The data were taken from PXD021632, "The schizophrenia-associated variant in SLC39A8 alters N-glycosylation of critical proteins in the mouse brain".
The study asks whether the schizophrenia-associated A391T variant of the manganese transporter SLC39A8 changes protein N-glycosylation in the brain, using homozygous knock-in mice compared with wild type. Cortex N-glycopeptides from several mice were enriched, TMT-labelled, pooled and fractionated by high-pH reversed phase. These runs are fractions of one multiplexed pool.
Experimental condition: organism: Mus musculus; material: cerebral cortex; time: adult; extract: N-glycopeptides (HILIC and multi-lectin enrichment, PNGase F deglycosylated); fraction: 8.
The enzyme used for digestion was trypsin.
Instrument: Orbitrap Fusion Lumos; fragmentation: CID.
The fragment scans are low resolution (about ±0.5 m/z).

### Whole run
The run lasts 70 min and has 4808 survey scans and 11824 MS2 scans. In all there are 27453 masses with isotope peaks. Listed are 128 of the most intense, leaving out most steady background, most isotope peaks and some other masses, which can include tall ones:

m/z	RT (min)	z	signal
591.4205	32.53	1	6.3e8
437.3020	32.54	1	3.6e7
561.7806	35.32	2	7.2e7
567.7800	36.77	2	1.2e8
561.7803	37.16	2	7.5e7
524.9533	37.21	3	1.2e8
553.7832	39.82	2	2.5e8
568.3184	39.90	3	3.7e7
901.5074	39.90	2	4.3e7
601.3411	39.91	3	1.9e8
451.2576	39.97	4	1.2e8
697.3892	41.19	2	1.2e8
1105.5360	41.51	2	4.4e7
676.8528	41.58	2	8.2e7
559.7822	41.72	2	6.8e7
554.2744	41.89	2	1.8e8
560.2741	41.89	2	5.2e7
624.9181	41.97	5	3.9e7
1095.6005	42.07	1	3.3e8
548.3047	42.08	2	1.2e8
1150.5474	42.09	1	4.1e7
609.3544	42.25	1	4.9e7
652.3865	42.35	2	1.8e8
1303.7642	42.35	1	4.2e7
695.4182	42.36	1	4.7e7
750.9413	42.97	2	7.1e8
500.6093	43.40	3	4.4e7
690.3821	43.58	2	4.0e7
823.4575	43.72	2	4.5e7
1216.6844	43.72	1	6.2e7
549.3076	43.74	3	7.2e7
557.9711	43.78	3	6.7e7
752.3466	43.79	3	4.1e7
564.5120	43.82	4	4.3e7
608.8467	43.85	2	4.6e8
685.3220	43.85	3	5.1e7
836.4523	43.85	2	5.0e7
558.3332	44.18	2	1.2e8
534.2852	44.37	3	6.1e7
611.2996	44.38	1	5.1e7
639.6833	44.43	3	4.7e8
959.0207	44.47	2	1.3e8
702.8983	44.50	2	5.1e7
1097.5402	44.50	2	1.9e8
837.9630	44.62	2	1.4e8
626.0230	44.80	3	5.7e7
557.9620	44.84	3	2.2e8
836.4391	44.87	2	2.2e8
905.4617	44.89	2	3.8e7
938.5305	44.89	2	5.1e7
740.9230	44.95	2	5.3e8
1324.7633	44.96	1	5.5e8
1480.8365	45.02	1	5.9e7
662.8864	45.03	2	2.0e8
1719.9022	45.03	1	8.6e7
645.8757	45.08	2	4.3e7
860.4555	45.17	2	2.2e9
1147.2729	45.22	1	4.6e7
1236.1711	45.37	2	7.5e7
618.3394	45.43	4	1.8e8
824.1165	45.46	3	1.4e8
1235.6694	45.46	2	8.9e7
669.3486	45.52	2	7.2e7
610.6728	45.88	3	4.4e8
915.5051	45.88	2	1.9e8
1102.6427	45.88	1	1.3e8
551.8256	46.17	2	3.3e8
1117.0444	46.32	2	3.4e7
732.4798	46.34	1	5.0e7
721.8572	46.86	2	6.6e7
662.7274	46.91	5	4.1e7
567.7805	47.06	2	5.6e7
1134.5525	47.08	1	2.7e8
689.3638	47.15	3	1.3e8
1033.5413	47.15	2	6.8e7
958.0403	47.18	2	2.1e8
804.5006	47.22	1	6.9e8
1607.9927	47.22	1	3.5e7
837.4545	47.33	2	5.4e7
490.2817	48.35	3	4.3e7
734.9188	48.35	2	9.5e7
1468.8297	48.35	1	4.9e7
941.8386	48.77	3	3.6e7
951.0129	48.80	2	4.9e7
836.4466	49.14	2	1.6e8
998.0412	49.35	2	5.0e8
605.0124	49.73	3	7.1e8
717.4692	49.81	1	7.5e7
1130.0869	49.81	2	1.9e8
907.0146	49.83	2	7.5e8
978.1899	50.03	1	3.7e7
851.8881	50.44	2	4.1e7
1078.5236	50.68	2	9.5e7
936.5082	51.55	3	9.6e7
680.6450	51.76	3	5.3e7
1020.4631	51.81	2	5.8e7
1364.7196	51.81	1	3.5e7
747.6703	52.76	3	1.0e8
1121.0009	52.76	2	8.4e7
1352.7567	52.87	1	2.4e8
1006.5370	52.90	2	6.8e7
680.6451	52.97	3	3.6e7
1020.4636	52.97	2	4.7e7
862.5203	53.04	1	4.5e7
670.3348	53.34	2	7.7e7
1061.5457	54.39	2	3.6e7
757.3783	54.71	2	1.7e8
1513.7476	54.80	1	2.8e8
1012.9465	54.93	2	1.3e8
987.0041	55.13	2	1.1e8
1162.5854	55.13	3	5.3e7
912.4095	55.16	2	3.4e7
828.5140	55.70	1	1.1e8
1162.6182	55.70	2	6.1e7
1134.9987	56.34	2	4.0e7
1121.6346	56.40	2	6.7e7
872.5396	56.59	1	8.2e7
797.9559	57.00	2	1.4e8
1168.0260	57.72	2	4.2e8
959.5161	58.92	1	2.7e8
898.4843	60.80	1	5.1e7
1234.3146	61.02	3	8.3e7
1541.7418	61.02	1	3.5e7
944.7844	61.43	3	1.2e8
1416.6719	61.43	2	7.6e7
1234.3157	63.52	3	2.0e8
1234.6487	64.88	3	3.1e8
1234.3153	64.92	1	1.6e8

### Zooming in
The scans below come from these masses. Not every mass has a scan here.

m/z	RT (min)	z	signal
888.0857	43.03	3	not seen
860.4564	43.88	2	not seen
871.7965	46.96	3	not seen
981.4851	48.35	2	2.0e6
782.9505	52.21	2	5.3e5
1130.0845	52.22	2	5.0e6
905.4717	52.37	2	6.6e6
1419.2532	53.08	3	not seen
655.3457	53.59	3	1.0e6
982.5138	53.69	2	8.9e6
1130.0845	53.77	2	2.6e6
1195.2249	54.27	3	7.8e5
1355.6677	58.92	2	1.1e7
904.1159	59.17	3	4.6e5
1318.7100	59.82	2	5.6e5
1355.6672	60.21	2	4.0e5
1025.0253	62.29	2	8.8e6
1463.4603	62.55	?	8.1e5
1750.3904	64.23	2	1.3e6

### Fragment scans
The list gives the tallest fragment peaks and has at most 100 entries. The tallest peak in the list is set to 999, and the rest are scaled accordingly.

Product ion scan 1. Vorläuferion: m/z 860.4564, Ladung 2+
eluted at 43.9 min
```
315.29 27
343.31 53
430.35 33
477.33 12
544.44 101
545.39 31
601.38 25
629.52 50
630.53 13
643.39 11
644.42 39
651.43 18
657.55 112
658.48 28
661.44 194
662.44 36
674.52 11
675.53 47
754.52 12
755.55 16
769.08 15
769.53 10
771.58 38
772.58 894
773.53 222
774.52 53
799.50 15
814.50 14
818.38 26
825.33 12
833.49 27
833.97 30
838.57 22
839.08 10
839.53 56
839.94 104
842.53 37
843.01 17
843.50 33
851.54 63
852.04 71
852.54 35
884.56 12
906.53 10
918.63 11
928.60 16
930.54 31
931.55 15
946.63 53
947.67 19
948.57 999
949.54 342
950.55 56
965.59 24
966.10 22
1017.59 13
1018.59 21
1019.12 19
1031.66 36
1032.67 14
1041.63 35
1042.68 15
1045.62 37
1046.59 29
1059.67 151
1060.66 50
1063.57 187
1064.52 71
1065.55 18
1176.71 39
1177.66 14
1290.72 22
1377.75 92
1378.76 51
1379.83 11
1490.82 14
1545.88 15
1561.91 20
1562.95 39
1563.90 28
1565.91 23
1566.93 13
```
Possible sequences:
1. (tmt)-ISNIDSSIPSGSTGR 99%
Peak identities: 343.31 = b1; 430.35 = b2; 477.33 = y5; 544.44 = b3; 545.39 = b3 13C; 629.52 = a4; 644.42 = y7-NH3; 657.55 = b4; 658.48 = b4 13C; 661.44 = y7; 662.44 = y7 13C; 755.55 = b5-NH3; 772.58 = b5; 773.53 = b5 13C; 842.53 = b6-NH3; 851.54 = precursor-H2O++; 930.54 = y10-H2O; 946.63 = b7; 947.67 = b7 13C; 948.57 = y10; 949.54 = y10 13C; 1031.66 = a8; 1041.63 = b8-H2O; 1045.62 = y11-H2O; 1059.67 = b8; 1060.66 = b8 13C; 1063.57 = y11; 1064.52 = y11 13C; 1176.71 = y12; 1177.66 = y12 13C; 1290.72 = y13; 1377.75 = y14; 1378.76 = y14 13C; 1545.88 = b14

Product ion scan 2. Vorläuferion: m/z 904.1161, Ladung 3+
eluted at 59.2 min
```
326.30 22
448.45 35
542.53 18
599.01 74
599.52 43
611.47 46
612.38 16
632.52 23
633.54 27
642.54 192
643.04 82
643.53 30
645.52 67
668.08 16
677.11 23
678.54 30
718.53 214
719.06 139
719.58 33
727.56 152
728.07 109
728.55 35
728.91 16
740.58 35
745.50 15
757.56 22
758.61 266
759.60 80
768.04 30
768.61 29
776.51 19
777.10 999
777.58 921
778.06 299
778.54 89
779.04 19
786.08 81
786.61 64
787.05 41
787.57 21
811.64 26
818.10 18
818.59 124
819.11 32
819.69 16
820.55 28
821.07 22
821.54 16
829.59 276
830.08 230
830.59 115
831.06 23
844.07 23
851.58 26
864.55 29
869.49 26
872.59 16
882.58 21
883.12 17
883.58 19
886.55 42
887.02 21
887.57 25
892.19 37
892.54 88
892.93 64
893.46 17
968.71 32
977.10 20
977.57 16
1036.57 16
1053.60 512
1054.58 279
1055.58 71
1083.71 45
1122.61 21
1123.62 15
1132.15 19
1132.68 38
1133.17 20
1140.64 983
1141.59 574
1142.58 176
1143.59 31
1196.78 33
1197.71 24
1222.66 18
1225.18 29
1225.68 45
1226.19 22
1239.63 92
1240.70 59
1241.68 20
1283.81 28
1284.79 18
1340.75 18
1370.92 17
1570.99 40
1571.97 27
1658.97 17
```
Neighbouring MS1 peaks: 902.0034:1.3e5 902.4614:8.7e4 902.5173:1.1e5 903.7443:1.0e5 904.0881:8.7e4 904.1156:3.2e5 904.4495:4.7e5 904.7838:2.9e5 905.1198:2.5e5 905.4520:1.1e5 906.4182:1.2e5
Possible sequences:
1. (tmt)-SGN(deam)GVLPLN(deam)LSSTVSPSEEYWSR 90%
Peak identities: 448.45 = y3; 611.47 = y4; 612.38 = y4 13C; 642.54 = b11++; 645.52 = b5; 727.56 = b13-H2O++; 758.61 = b6; 759.60 = b6 13C; 777.10 = b14-H2O++; 786.08 = b14++; 829.59 = b15++; 851.58 = y6-H2O; 869.49 = y6; 968.71 = b8; 1053.60 = y8; 1054.58 = y8 13C; 1083.71 = b9; 1122.61 = y9-H2O; 1123.62 = y9-H2O 13C; 1140.64 = y9; 1141.59 = y9 13C; 1196.78 = b10; 1225.18 = b21++; 1239.63 = y10; 1240.70 = y10 13C; 1283.81 = b11; 1284.79 = b11 13C; 1340.75 = y11; 1370.92 = b12; 1570.99 = b14; 1571.97 = b14 13C

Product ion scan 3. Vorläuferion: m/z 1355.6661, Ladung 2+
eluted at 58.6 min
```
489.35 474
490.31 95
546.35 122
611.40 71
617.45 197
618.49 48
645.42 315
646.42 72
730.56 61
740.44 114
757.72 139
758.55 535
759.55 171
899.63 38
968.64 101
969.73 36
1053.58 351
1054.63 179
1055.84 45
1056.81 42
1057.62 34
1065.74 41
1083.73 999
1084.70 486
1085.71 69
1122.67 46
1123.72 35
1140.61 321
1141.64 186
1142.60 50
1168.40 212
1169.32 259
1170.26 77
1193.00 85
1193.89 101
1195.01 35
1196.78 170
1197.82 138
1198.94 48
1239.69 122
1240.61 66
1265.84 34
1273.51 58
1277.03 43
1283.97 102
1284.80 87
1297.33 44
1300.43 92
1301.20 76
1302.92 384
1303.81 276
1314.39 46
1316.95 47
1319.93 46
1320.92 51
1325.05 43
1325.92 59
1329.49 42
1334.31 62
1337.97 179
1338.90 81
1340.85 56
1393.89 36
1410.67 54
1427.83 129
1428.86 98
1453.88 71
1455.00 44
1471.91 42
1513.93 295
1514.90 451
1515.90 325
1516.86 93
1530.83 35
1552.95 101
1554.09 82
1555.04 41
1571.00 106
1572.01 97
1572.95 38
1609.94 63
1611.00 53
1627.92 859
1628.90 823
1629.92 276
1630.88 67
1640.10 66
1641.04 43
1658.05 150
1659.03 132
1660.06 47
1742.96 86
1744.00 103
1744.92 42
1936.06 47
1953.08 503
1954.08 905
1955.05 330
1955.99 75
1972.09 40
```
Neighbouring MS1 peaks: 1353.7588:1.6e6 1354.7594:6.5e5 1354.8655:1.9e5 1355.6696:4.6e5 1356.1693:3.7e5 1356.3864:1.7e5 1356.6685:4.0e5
The same neutral mass as scan 2, in a different charge state. Recurring here: that scan's b9, b10, b14, y4, y8, y9, y10 and y11.
Possible sequences:
1. (tmt)-SGN(deam)GVLPLN(deam)LSSTVSPSEEYWSR 95%
Peak identities: 489.35 = b3; 490.31 = b3 13C; 546.35 = b4; 611.40 = y4; 617.45 = a5; 645.42 = b5; 646.42 = b5 13C; 730.56 = a6; 740.44 = y5; 758.55 = b6; 759.55 = b6 13C; 968.64 = b8; 969.73 = b8 13C; 1053.58 = y8; 1054.63 = y8 13C; 1065.74 = b9-H2O; 1083.73 = b9; 1084.70 = b9 13C; 1122.67 = y9-H2O; 1123.72 = y9-H2O 13C; 1140.61 = y9; 1141.64 = y9 13C; 1169.32 = y21++; 1196.78 = b10; 1239.69 = y10; 1240.61 = y10 13C; 1265.84 = b11-H2O; 1340.85 = y11; 1410.67 = y12-NH3; 1427.83 = y12; 1428.86 = y12 13C; 1453.88 = b13-H2O; 1471.91 = b13; 1514.90 = y13; 1515.90 = y13 13C; 1552.95 = b14-H2O; 1554.09 = b14-H2O 13C; 1571.00 = b14; 1572.01 = b14 13C; 1609.94 = y14-H2O; 1611.00 = y14-H2O 13C; 1627.92 = y14; 1628.90 = y14 13C; 1640.10 = b15-H2O; 1658.05 = b15; 1659.03 = b15 13C; 1742.96 = y15; 1744.00 = y15 13C; 1936.06 = y17-NH3; 1953.08 = y17; 1954.08 = b18-NH3; 1955.05 = b18-NH3 13C

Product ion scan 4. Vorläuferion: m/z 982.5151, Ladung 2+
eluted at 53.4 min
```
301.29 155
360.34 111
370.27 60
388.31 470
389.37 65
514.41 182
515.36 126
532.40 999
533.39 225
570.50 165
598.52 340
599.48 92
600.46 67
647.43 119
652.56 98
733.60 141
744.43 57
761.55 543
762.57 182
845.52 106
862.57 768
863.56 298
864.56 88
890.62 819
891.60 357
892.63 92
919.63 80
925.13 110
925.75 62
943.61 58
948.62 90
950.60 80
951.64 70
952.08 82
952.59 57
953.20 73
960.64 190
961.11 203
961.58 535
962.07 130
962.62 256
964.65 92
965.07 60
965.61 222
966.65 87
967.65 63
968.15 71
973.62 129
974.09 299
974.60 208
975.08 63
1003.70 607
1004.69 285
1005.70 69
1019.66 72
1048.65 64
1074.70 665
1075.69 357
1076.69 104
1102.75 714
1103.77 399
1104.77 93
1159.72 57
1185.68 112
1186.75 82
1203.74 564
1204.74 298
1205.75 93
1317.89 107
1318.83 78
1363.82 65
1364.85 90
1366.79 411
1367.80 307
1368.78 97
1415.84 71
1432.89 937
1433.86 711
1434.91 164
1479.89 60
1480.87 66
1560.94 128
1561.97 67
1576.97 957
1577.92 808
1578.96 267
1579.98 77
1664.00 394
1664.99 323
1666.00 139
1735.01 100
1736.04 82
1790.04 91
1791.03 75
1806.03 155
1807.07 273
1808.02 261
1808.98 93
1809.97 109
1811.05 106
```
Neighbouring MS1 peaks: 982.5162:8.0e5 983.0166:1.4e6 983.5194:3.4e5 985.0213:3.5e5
Possible sequences:
1. (tmt)-ASPIYELVTNN(deam)QTQR 95%
Peak identities: 301.29 = b1; 360.34 = a2; 370.27 = b2-H2O; 388.31 = b2; 389.37 = b2 13C; 514.41 = y4-H2O; 532.40 = y4; 533.39 = y4 13C; 570.50 = a4; 598.52 = b4; 599.48 = b4 13C; 647.43 = y5; 733.60 = a5; 744.43 = y6-NH3; 761.55 = b5 or y6; 845.52 = y7-NH3; 862.57 = y7; 863.56 = y7 13C; 890.62 = b6; 891.60 = b6 13C; 943.61 = y8-H2O; 961.58 = y8; 973.62 = precursor-H2O++; 1003.70 = b7; 1004.69 = b7 13C; 1074.70 = y9; 1075.69 = y9 13C; 1102.75 = b8; 1103.77 = b8 13C; 1185.68 = y10-H2O; 1186.75 = y10-H2O 13C; 1203.74 = y10; 1204.74 = y10 13C; 1317.89 = b10; 1318.83 = b10 13C; 1366.79 = y11; 1367.80 = y11 13C; 1415.84 = b11-NH3; 1432.89 = b11; 1433.86 = b11 13C; 1479.89 = y12; 1480.87 = y12 13C; 1560.94 = b12; 1561.97 = b12 13C; 1576.97 = y13; 1577.92 = y13 13C; 1664.00 = y14; 1664.99 = y14 13C; 1790.04 = b14; 1791.03 = b14 13C

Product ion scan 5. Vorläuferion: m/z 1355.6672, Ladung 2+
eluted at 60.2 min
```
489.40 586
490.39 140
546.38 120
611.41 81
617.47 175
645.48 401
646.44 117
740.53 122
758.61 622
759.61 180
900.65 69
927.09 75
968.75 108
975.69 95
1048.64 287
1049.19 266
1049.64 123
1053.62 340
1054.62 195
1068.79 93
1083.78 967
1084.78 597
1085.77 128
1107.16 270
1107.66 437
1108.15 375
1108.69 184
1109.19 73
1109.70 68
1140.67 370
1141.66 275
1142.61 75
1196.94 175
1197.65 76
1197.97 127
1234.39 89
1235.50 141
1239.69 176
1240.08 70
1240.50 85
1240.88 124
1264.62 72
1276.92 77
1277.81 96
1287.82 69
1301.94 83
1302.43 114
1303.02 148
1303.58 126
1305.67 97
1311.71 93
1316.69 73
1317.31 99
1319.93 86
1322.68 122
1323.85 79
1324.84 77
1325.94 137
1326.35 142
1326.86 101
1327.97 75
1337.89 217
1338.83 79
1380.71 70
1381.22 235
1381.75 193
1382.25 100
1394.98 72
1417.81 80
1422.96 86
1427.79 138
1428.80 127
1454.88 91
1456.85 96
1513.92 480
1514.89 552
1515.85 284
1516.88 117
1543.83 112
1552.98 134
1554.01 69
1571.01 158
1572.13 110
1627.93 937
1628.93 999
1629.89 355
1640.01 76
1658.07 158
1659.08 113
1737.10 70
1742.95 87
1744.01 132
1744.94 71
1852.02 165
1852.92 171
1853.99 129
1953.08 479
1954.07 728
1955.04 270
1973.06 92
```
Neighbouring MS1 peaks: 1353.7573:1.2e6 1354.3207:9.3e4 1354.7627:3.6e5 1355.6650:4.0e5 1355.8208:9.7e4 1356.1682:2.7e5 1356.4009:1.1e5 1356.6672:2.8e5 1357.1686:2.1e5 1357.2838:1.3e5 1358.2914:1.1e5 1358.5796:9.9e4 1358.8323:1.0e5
Same precursor as scan 3, but 2 min later. The peaks in common include scan 3's y8, y9, y10, y12, y13, y14, y15 and y17.
Possible sequences:
1. (tmt)-SGN(deam)GVLPLN(deam)LSSTVSPSEEYWSR 95%
Peak identities: 489.40 = b3; 490.39 = b3 13C; 546.38 = b4; 611.41 = y4; 617.47 = a5; 645.48 = b5; 646.44 = b5 13C; 740.53 = y5 or b6-H2O; 758.61 = b6; 759.61 = b6 13C; 968.75 = b8; 1053.62 = y8; 1054.62 = y8 13C; 1083.78 = b9; 1084.78 = b9 13C; 1140.67 = y9; 1141.66 = y9 13C; 1196.94 = b10; 1197.65 = y22++; 1239.69 = y10; 1427.79 = y12; 1428.80 = y12 13C; 1454.88 = b13-NH3; 1514.89 = y13; 1515.85 = y13 13C; 1552.98 = b14-H2O; 1571.01 = b14; 1572.13 = b14 13C; 1627.93 = y14; 1628.93 = y14 13C; 1640.01 = b15-H2O; 1658.07 = b15; 1659.08 = b15 13C; 1737.10 = b16-H2O; 1742.95 = y15; 1953.08 = y17

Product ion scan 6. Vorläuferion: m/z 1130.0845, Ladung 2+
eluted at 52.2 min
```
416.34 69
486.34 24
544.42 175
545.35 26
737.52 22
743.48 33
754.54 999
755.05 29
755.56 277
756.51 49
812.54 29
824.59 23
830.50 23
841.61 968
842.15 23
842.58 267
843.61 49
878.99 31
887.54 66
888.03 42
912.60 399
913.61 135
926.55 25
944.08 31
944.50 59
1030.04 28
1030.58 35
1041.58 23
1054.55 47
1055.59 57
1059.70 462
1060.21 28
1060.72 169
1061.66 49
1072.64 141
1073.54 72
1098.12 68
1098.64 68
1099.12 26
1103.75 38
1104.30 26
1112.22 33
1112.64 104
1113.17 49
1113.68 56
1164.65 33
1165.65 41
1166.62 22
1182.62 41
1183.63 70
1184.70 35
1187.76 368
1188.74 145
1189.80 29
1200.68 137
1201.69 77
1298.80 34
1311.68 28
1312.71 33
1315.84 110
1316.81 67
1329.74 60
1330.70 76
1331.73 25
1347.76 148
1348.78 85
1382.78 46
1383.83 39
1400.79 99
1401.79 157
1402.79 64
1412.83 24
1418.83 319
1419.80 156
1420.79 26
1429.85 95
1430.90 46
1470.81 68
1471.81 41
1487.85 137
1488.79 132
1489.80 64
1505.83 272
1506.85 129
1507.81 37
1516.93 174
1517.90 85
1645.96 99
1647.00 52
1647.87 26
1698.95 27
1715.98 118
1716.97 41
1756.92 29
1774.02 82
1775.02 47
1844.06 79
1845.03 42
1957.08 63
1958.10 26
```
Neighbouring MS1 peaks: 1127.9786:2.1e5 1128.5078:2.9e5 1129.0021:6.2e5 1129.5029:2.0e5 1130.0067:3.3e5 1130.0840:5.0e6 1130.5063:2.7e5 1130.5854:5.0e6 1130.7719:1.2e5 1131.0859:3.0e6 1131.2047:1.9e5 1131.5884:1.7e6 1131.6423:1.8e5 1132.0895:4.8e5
Possible sequences:
1. LSTAIQESNQGAFASPIQLQR 99%
Peak identities: 416.34 = y3; 486.34 = b5; 544.42 = y4; 545.35 = y4 13C; 737.52 = y6-NH3; 743.48 = b7; 754.54 = y6; 812.54 = b8-H2O; 824.59 = y7-NH3; 830.50 = b8; 841.61 = y7; 887.54 = y16++; 912.60 = y8; 913.61 = y8 13C; 926.55 = b9-H2O; 944.08 = y17++; 944.50 = b9; 1054.55 = b10-H2O; 1055.59 = b10-NH3; 1059.70 = y9; 1072.64 = b10; 1073.54 = b10 13C; 1112.64 = b11-NH3; 1182.62 = b12-H2O; 1183.63 = b12-NH3; 1184.70 = b12-NH3 13C; 1187.76 = y11; 1188.74 = y11 13C; 1200.68 = b12; 1201.69 = b12 13C; 1298.80 = y12-NH3; 1315.84 = y12; 1316.81 = y12 13C; 1329.74 = b13-H2O; 1330.70 = b13-NH3; 1331.73 = b13-NH3 13C; 1347.76 = b13; 1348.78 = b13 13C; 1400.79 = b14-H2O; 1401.79 = b14-NH3; 1402.79 = b14-NH3 13C; 1412.83 = y13-NH3; 1418.83 = b14; 1419.80 = b14 13C; 1429.85 = y13; 1430.90 = y13 13C; 1487.85 = b15-H2O; 1505.83 = b15; 1506.85 = b15 13C; 1516.93 = y14; 1517.90 = y14 13C; 1645.96 = y15; 1647.00 = y15 13C; 1698.95 = b17-NH3; 1715.98 = b17; 1716.97 = b17 13C; 1756.92 = y16-NH3; 1774.02 = y16; 1775.02 = y16 13C; 1844.06 = b18; 1845.03 = b18 13C; 1957.08 = b19

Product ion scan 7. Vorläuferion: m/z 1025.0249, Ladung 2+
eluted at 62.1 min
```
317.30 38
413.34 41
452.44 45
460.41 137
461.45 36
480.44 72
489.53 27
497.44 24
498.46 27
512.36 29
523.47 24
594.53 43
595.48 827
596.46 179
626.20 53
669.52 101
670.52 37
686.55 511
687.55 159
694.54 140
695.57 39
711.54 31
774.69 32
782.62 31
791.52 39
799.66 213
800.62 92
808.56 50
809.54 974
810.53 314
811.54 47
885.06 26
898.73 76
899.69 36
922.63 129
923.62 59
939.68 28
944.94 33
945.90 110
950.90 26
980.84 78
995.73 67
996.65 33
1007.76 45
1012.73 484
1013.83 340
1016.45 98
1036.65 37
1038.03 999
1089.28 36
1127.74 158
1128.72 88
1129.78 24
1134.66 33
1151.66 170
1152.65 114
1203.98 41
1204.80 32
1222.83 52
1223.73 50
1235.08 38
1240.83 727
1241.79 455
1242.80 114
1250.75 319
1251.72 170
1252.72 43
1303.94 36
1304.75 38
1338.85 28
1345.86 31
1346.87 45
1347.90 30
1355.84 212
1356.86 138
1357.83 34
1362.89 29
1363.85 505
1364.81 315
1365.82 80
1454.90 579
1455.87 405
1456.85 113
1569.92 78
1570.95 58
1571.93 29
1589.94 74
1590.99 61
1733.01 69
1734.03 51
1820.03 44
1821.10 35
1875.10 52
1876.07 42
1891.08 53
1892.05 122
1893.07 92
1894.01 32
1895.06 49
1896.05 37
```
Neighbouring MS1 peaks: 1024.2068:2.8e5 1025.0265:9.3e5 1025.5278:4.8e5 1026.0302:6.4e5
Possible sequences:
1. (tmt)-SYDVDLDNVLPEWVR 99%
Peak identities: 317.30 = b1; 452.44 = a2; 460.41 = y3; 461.45 = y3 13C; 480.44 = b2; 595.48 = b3; 596.46 = b3 13C; 669.52 = y5-NH3 or y11-H2O++; 686.55 = y5; 687.55 = y5 13C; 694.54 = b4; 695.57 = b4 13C; 782.62 = y6-NH3; 791.52 = b5-H2O; 799.66 = y6; 800.62 = y6 13C; 809.54 = b5; 810.53 = b5 13C; 898.73 = y7; 899.69 = y7 13C; 922.63 = b6; 923.62 = b6 13C; 995.73 = y8-NH3; 996.65 = y8-NH3 13C; 1012.73 = y8; 1013.83 = y8 13C; 1016.45 = precursor-H2O++; 1127.74 = y9; 1128.72 = y9 13C; 1134.66 = b8-NH3; 1151.66 = b8; 1152.65 = b8 13C; 1240.83 = y10; 1241.79 = y10 13C; 1250.75 = b9; 1251.72 = b9 13C; 1338.85 = y11-NH3; 1345.86 = b10-H2O; 1346.87 = b10-NH3; 1347.90 = b10-NH3 13C; 1355.84 = y11; 1356.86 = y11 13C; 1363.85 = b10; 1364.81 = b10 13C; 1454.90 = y12; 1455.87 = y12 13C; 1569.92 = y13; 1570.95 = y13 13C; 1589.94 = b12; 1590.99 = b12 13C; 1733.01 = y14; 1734.03 = y14 13C; 1875.10 = b14; 1876.07 = b14 13C

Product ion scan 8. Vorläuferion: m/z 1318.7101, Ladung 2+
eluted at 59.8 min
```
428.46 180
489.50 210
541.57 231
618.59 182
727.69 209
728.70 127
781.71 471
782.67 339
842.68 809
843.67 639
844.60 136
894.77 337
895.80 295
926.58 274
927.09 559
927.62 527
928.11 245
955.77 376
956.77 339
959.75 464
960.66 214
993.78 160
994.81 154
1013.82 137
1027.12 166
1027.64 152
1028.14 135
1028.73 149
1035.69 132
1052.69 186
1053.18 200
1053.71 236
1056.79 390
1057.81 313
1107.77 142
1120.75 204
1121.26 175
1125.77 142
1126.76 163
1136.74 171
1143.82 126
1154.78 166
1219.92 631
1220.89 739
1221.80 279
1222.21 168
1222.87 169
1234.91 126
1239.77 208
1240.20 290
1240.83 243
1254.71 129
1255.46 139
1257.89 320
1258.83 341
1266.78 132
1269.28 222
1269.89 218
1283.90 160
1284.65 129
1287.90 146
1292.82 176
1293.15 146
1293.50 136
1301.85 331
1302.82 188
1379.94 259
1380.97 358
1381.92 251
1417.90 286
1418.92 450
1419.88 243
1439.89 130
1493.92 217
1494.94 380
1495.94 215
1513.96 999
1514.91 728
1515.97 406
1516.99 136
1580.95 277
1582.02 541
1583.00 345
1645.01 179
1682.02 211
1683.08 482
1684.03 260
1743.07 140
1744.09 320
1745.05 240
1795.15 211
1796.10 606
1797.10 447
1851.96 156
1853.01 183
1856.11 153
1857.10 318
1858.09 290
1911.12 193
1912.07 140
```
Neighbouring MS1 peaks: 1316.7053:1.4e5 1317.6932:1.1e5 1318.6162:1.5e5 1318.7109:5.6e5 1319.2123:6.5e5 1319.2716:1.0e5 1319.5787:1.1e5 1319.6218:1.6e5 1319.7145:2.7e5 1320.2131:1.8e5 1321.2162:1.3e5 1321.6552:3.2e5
Possible sequences:
1. (tmt)-VVLGEN(deam)LTSNC(cam)PEVIYEIK(tmt) 95%
Peak identities: 428.46 = b2; 489.50 = y2; 541.57 = b3; 618.59 = y3; 727.69 = b5; 728.70 = b5 13C; 781.71 = y4; 842.68 = b6; 894.77 = y5; 955.77 = b7; 993.78 = y6; 1056.79 = b8; 1057.81 = b8 13C; 1125.77 = b9-H2O; 1126.76 = b9-NH3; 1143.82 = b9; 1154.78 = y18++; 1219.92 = y8; 1239.77 = b10-H2O; 1240.83 = b10-NH3; 1257.89 = b10; 1379.94 = y9; 1417.90 = b11; 1493.92 = y10; 1580.95 = y11; 1682.02 = y12; 1743.07 = b14; 1795.15 = y13; 1856.11 = b15

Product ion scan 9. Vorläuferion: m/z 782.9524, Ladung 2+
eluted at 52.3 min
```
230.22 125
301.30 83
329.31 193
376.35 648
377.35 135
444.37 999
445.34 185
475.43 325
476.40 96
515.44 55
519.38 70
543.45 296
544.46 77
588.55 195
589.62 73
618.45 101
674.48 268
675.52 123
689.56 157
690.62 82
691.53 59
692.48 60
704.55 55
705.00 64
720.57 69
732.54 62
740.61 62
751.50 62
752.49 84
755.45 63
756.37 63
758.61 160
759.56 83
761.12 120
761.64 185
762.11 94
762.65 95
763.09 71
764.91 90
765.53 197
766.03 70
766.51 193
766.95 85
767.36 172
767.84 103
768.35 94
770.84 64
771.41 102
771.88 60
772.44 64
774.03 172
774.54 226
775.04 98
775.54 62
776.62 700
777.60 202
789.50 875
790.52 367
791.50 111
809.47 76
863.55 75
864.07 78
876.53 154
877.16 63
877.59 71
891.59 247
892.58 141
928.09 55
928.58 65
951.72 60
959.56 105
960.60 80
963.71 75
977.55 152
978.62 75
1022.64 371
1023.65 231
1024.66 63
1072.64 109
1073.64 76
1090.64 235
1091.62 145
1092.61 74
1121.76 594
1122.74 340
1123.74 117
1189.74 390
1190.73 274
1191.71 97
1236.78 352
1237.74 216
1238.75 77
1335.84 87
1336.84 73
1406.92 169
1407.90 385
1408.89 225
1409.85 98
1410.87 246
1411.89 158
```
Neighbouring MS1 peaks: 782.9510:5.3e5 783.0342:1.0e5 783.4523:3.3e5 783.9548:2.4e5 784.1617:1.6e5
Possible sequences:
1. (tmt)-VDVMN(deam)STLVK(tmt) 99%
Peak identities: 301.30 = a1; 329.31 = b1; 376.35 = y1; 377.35 = y1 13C; 444.37 = b2; 445.34 = b2 13C; 475.43 = y2; 476.40 = y2 13C; 515.44 = a3; 543.45 = b3; 544.46 = b3 13C; 588.55 = y3; 589.62 = y3 13C; 674.48 = b4; 675.52 = b4 13C; 689.56 = y4; 690.62 = y4 13C; 758.61 = y5-H2O; 771.41 = b5-H2O; 774.03 = precursor-H2O++; 776.62 = y5; 777.60 = y5 13C; 789.50 = b5; 790.52 = b5 13C; 876.53 = b6; 891.59 = y6; 892.58 = y6 13C; 959.56 = b7-H2O; 977.55 = b7; 978.62 = b7 13C; 1022.64 = y7; 1023.65 = y7 13C; 1072.64 = b8-H2O; 1090.64 = b8; 1091.62 = b8 13C; 1121.76 = y8; 1122.74 = y8 13C; 1189.74 = b9; 1190.73 = b9 13C; 1236.78 = y9; 1237.74 = y9 13C

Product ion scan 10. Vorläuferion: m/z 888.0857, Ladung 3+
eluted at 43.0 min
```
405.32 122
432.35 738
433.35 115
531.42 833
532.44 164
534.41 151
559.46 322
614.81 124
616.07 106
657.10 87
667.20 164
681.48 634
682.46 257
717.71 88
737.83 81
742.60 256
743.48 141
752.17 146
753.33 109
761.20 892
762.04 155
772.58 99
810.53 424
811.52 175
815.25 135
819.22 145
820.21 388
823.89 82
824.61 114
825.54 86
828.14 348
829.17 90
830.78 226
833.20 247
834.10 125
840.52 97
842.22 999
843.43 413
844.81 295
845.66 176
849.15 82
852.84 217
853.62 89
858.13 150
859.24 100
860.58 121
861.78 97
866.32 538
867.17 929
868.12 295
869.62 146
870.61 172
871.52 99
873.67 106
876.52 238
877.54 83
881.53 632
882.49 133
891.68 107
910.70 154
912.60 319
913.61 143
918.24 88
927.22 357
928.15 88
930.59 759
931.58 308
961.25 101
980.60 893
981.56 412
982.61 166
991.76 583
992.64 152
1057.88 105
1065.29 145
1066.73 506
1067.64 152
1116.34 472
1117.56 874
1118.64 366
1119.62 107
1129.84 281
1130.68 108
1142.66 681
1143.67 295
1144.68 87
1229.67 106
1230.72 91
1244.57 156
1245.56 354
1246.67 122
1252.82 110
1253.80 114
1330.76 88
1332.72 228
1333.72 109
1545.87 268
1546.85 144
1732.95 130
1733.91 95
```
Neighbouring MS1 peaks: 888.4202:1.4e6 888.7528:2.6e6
Possible sequences:
1. (tmt)-SDVPNTSPN(deam)STSQHVAEFETER 85%
2. (tmt)-SDVPNTSPNSTSQ(deam)HVAEFETER 10%
The site of the modification is ambiguous.
Peak identities, assuming the first: 405.32 = y3; 432.35 = b2; 433.35 = b2 13C; 531.42 = b3; 532.44 = b3 13C; 534.41 = y4; 559.46 = y9++; 657.10 = b11-H2O++; 667.20 = y11++; 681.48 = y5; 682.46 = y5 13C; 717.71 = y12++; 742.60 = b5; 743.48 = b5 13C; 761.20 = y13++; 810.53 = y6; 811.52 = y6 13C; 842.22 = b14++; 867.17 = y15++; 881.53 = y7; 882.49 = y7 13C; 891.68 = b15++; 910.70 = y16++; 912.60 = b7-H2O; 913.61 = b7-H2O 13C; 918.24 = b16-H2O++; 927.22 = b16++; 930.59 = b7; 931.58 = b7 13C; 961.25 = y17++; 980.60 = y8; 981.56 = y8 13C; 991.76 = b17++; 1065.29 = b18++; 1066.73 = y19++; 1116.34 = y20++; 1117.56 = y9; 1118.64 = y9 13C; 1129.84 = b19++; 1142.66 = b9; 1143.67 = b9 13C; 1229.67 = b10; 1230.72 = b10 13C; 1245.56 = y10; 1246.67 = y10 13C; 1330.76 = b11; 1332.72 = y11; 1333.72 = y11 13C; 1545.87 = b13; 1546.85 = b13 13C; 1732.95 = y15; 1733.91 = y15 13C

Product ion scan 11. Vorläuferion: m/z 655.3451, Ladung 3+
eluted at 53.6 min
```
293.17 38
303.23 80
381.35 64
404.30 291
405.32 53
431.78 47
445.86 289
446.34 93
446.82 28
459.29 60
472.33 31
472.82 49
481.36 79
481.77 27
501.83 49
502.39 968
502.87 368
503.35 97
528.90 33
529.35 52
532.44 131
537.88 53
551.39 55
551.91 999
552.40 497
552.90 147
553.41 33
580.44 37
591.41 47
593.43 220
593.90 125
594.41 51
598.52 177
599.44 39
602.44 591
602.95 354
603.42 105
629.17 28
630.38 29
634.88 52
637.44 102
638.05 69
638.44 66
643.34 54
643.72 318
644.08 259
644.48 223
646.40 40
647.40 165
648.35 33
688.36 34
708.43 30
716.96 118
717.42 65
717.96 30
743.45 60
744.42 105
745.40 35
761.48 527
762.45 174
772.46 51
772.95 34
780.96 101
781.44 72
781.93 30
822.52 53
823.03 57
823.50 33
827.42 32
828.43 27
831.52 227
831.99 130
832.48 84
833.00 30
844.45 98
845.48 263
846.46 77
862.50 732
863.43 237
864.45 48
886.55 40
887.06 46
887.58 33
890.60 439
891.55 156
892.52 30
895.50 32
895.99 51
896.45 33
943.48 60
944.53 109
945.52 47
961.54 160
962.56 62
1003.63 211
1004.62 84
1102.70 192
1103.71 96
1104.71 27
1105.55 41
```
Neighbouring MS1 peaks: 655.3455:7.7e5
Same neutral mass as scan 4, at another charge and at about the same time. Recurring here: that scan's b4, b6, b7, b8, y4, y5, y7 and y8.
Possible sequences:
1. (tmt)-ASPIYELVTNN(deam)QTQR 95%
Peak identities: 303.23 = y2; 404.30 = y3; 405.32 = y3 13C; 431.78 = y7++; 445.86 = b6++; 481.36 = y8++; 502.39 = b7++; 532.44 = y4; 537.88 = y9++; 551.91 = b8++; 580.44 = b4-H2O; 593.43 = b9-H2O++ or y10-H2O++; 598.52 = b4; 599.44 = b4 13C; 602.44 = y10++ or b9++; 630.38 = y5-NH3; 647.40 = y5; 648.35 = y5 13C; 716.96 = b11++; 744.42 = y6-NH3; 745.40 = y6-NH3 13C; 761.48 = b5 or y6; 780.96 = b12++; 831.52 = b13++; 844.45 = y7-H2O; 845.48 = y7-NH3; 846.46 = y7-NH3 13C; 862.50 = y7; 863.43 = y7 13C; 890.60 = b6; 891.55 = b6 13C; 944.53 = y8-NH3; 945.52 = y8-NH3 13C; 961.54 = y8; 962.56 = y8 13C; 1003.63 = b7; 1004.62 = b7 13C; 1102.70 = b8; 1103.71 = b8 13C

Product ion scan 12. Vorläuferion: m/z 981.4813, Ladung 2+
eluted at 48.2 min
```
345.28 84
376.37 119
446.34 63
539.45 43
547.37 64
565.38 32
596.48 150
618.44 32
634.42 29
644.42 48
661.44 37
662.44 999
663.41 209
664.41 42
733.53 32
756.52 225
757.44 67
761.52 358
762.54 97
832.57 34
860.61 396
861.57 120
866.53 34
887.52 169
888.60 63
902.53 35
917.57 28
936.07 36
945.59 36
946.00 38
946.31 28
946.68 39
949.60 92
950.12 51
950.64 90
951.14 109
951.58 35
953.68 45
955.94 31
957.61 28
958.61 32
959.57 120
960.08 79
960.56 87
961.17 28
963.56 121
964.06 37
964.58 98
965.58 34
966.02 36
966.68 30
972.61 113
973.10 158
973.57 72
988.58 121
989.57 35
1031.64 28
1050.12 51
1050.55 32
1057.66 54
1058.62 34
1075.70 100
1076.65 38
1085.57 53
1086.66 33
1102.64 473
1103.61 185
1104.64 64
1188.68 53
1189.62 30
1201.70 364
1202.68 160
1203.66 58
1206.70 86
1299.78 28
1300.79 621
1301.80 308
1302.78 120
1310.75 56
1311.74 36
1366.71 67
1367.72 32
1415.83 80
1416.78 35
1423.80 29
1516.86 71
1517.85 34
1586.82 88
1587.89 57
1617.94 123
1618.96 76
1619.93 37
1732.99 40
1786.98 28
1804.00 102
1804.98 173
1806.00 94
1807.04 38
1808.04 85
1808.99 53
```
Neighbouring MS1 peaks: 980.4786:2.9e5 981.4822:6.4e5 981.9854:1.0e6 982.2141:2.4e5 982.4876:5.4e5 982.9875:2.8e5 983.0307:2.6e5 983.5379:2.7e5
Possible sequences:
1. (tmt)-N(deam)TTDVVNTMC(cam)GYK(tmt) 99%
Peak identities: 345.28 = b1; 376.37 = y1; 446.34 = b2; 539.45 = y2; 547.37 = b3; 596.48 = y3; 634.42 = a4; 644.42 = b4-H2O; 662.44 = b4; 663.41 = b4 13C; 733.53 = a5; 756.52 = y4; 757.44 = y4 13C; 761.52 = b5; 762.54 = b5 13C; 832.57 = a6; 860.61 = b6; 861.57 = b6 13C; 887.52 = y5; 888.60 = y5 13C; 957.61 = b7-NH3; 972.61 = precursor-H2O++; 988.58 = y6; 989.57 = y6 13C; 1057.66 = b8-H2O; 1075.70 = b8; 1076.65 = b8 13C; 1085.57 = y7-NH3; 1086.66 = y7-NH3 13C; 1102.64 = y7; 1103.61 = y7 13C; 1188.68 = b9-H2O; 1201.70 = y8; 1202.68 = y8 13C; 1206.70 = b9; 1300.79 = y9; 1301.80 = y9 13C; 1366.71 = b10; 1367.72 = b10 13C; 1415.83 = y10; 1416.78 = y10 13C; 1423.80 = b11; 1516.86 = y11; 1517.85 = y11 13C; 1586.82 = b12; 1587.89 = b12 13C; 1617.94 = y12; 1618.96 = y12 13C

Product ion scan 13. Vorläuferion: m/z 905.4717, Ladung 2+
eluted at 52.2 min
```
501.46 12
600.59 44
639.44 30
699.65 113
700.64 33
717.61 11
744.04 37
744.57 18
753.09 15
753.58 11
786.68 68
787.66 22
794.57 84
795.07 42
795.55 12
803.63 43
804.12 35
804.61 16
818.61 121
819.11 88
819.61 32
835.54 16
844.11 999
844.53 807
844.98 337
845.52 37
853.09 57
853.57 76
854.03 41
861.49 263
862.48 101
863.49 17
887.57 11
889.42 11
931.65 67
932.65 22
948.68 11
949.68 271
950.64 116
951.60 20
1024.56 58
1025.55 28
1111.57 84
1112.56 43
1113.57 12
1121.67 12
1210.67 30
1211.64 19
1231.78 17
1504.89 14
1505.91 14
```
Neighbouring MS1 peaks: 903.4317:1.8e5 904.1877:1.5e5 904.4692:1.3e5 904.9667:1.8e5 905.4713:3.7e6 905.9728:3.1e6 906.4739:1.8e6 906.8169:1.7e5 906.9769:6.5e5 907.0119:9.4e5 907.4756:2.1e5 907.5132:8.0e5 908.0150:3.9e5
Possible sequences:
1. (tmt)-LSAVVSYPNADSATVS 90%
Peak identities: 501.46 = b3; 600.59 = b4; 699.65 = b5; 700.64 = b5 13C; 786.68 = b6; 787.66 = b6 13C; 844.53 = y9-NH3; 861.49 = y9; 862.48 = y9 13C; 931.65 = b7-H2O; 949.68 = b7; 950.64 = b7 13C; 1024.56 = y10; 1025.55 = y10 13C; 1111.57 = y11; 1112.56 = y11 13C; 1210.67 = y12; 1211.64 = y12 13C; 1231.78 = b10; 1504.89 = b13; 1505.91 = b13 13C

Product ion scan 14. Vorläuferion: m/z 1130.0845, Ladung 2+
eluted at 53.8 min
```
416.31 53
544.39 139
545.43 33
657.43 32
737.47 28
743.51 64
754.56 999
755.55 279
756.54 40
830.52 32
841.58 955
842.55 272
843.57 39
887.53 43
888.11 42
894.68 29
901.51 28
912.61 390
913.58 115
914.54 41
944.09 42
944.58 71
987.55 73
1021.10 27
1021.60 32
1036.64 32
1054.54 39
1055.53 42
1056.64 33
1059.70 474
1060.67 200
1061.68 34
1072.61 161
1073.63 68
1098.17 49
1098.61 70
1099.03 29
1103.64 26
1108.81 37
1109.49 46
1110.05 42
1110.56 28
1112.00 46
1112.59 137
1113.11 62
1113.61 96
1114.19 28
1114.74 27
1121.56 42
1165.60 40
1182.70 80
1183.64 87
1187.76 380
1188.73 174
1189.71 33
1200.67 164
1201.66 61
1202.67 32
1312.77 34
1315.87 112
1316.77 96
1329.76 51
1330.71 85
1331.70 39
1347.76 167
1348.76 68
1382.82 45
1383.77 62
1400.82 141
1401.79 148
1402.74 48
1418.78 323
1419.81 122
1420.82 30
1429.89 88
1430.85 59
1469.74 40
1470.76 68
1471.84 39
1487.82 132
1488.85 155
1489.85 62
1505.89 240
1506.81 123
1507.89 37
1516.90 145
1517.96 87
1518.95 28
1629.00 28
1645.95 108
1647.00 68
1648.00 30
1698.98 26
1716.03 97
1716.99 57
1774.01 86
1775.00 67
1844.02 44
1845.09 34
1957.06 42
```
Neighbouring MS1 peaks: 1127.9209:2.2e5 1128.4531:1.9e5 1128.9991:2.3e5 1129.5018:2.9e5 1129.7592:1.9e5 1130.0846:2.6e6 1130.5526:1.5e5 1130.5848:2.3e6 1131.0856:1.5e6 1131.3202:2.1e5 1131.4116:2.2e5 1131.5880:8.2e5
The same precursor as scan 6, but 2 min later. Shared peaks include scan 6's y11, y12, y13, y14, y15, y16, y16++ and y17++.
Possible sequences:
1. LSTAIQESNQGAFASPIQLQR 99%
Peak identities: 416.31 = y3; 544.39 = y4; 545.43 = y4 13C; 657.43 = y5; 737.47 = y6-NH3; 743.51 = b7; 754.56 = y6; 755.55 = y6 13C; 830.52 = b8; 841.58 = y7; 842.55 = y7 13C; 887.53 = y16++; 894.68 = y8-H2O; 912.61 = y8; 913.58 = y8 13C; 944.09 = y17++; 944.58 = b9; 1054.54 = b10-H2O; 1055.53 = b10-NH3; 1056.64 = b10-NH3 13C; 1059.70 = y9; 1060.67 = y9 13C; 1072.61 = b10; 1112.59 = b11-NH3; 1182.70 = b12-H2O; 1183.64 = b12-NH3; 1187.76 = y11; 1188.73 = y11 13C; 1200.67 = b12; 1201.66 = b12 13C; 1315.87 = y12; 1316.77 = y12 13C; 1329.76 = b13-H2O; 1330.71 = b13-NH3; 1331.70 = b13-NH3 13C; 1347.76 = b13; 1348.76 = b13 13C; 1400.82 = b14-H2O; 1401.79 = b14-NH3; 1402.74 = b14-NH3 13C; 1418.78 = b14; 1419.81 = b14 13C; 1429.89 = y13; 1430.85 = y13 13C; 1487.82 = b15-H2O; 1488.85 = b15-NH3; 1489.85 = b15-NH3 13C; 1505.89 = b15; 1506.81 = b15 13C; 1516.90 = y14; 1517.96 = y14 13C; 1629.00 = y15-NH3; 1645.95 = y15; 1647.00 = y15 13C; 1698.98 = b17-NH3; 1716.03 = b17; 1716.99 = b17 13C; 1774.01 = y16; 1775.00 = y16 13C; 1844.02 = b18; 1845.09 = b18 13C; 1957.06 = b19

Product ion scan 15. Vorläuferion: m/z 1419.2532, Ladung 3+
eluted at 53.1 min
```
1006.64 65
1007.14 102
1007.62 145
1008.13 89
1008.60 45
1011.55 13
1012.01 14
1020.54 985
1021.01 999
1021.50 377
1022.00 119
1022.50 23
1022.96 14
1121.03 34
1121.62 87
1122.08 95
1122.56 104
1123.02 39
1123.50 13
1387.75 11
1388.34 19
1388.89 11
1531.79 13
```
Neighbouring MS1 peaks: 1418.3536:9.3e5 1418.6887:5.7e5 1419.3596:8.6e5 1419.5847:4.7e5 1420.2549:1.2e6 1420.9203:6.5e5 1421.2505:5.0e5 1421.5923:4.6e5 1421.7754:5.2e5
Possible sequences:
1. (tmt)-GRC(cam)IDGQC(cam)IC(cam)DDGFTGEDC(cam)SQLAC(cam)PSDC(cam)N(deam)DQGK(tmt) at M+1 30%
2. (tmt)-GRC(cam)IDGQC(cam)IC(cam)DDGFTGEDC(cam)SQ(deam)LAC(cam)PSDC(cam)NDQGK(tmt) at M+1 5%
Peak identities, assuming the first: 1021.01 = b16++

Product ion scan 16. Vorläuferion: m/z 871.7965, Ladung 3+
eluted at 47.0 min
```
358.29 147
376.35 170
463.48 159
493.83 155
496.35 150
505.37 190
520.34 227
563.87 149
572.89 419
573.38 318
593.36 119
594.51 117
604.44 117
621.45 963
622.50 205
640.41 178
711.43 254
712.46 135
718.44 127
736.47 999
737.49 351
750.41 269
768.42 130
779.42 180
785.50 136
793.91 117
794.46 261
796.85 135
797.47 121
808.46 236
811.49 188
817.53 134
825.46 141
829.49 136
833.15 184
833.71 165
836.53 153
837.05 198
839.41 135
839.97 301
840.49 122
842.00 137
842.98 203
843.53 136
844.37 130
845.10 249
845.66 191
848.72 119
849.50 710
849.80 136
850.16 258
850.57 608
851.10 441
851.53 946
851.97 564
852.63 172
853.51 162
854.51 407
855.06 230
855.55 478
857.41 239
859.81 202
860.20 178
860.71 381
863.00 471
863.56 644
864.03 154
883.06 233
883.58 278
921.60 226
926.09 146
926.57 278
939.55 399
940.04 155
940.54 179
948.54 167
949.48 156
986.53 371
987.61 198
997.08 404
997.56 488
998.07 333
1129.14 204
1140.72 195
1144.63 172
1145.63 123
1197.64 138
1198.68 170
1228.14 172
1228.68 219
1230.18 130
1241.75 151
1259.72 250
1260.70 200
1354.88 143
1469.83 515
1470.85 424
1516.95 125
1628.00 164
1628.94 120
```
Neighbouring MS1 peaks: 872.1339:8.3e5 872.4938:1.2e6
Possible sequences:
1. (tmt)-QGPQAGGTTLTIN(deam)GTHLDTGSK(tmt) 98%
Peak identities: 358.29 = b1; 376.35 = y1; 463.48 = y2; 493.83 = y7++; 520.34 = y3; 572.89 = y9++; 604.44 = y4-NH3; 621.45 = y4; 622.50 = y4 13C; 640.41 = b4; 711.43 = b5; 712.46 = b5 13C; 718.44 = y5-H2O; 736.47 = y5; 768.42 = b6; 793.91 = y13++; 797.47 = a7; 808.46 = b7-NH3; 825.46 = b7; 849.50 = y6; 883.06 = b16++; 926.57 = b8; 939.55 = b17++; 986.53 = y7; 997.08 = b18++; 1140.72 = b10; 1144.63 = y9; 1145.63 = y9 13C; 1241.75 = b11; 1259.72 = y10; 1260.70 = y10 13C; 1354.88 = b12; 1469.83 = b13; 1470.85 = b13 13C; 1628.00 = b15; 1628.94 = b15 13C

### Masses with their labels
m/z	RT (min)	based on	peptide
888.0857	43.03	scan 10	(tmt)-SDVPNTSPN(deam)STSQHVAEFETER (site uncertain)
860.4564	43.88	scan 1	(tmt)-ISNIDSSIPSGSTGR
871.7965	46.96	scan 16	(tmt)-QGPQAGGTTLTIN(deam)GTHLDTGSK(tmt)
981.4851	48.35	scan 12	(tmt)-N(deam)TTDVVNTMC(cam)GYK(tmt)
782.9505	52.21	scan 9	(tmt)-VDVMN(deam)STLVK(tmt)
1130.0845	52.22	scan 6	LSTAIQESNQGAFASPIQLQR
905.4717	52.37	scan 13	(tmt)-LSAVVSYPNADSATVS
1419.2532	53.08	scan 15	(tmt)-GRC(cam)IDGQC(cam)IC(cam)DDGFTGEDC(cam)SQLAC(cam)PSDC(cam)N(deam)DQGK(tmt) at M+1 (only a guess)
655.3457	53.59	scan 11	(tmt)-ASPIYELVTNN(deam)QTQR
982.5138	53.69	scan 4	(tmt)-ASPIYELVTNN(deam)QTQR
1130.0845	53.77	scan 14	LSTAIQESNQGAFASPIQLQR
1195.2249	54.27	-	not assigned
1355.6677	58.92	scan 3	(tmt)-SGN(deam)GVLPLN(deam)LSSTVSPSEEYWSR
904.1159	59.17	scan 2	(tmt)-SGN(deam)GVLPLN(deam)LSSTVSPSEEYWSR
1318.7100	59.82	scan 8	(tmt)-VVLGEN(deam)LTSNC(cam)PEVIYEIK(tmt)
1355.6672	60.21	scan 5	(tmt)-SGN(deam)GVLPLN(deam)LSSTVSPSEEYWSR
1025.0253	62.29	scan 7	(tmt)-SYDVDLDNVLPEWVR
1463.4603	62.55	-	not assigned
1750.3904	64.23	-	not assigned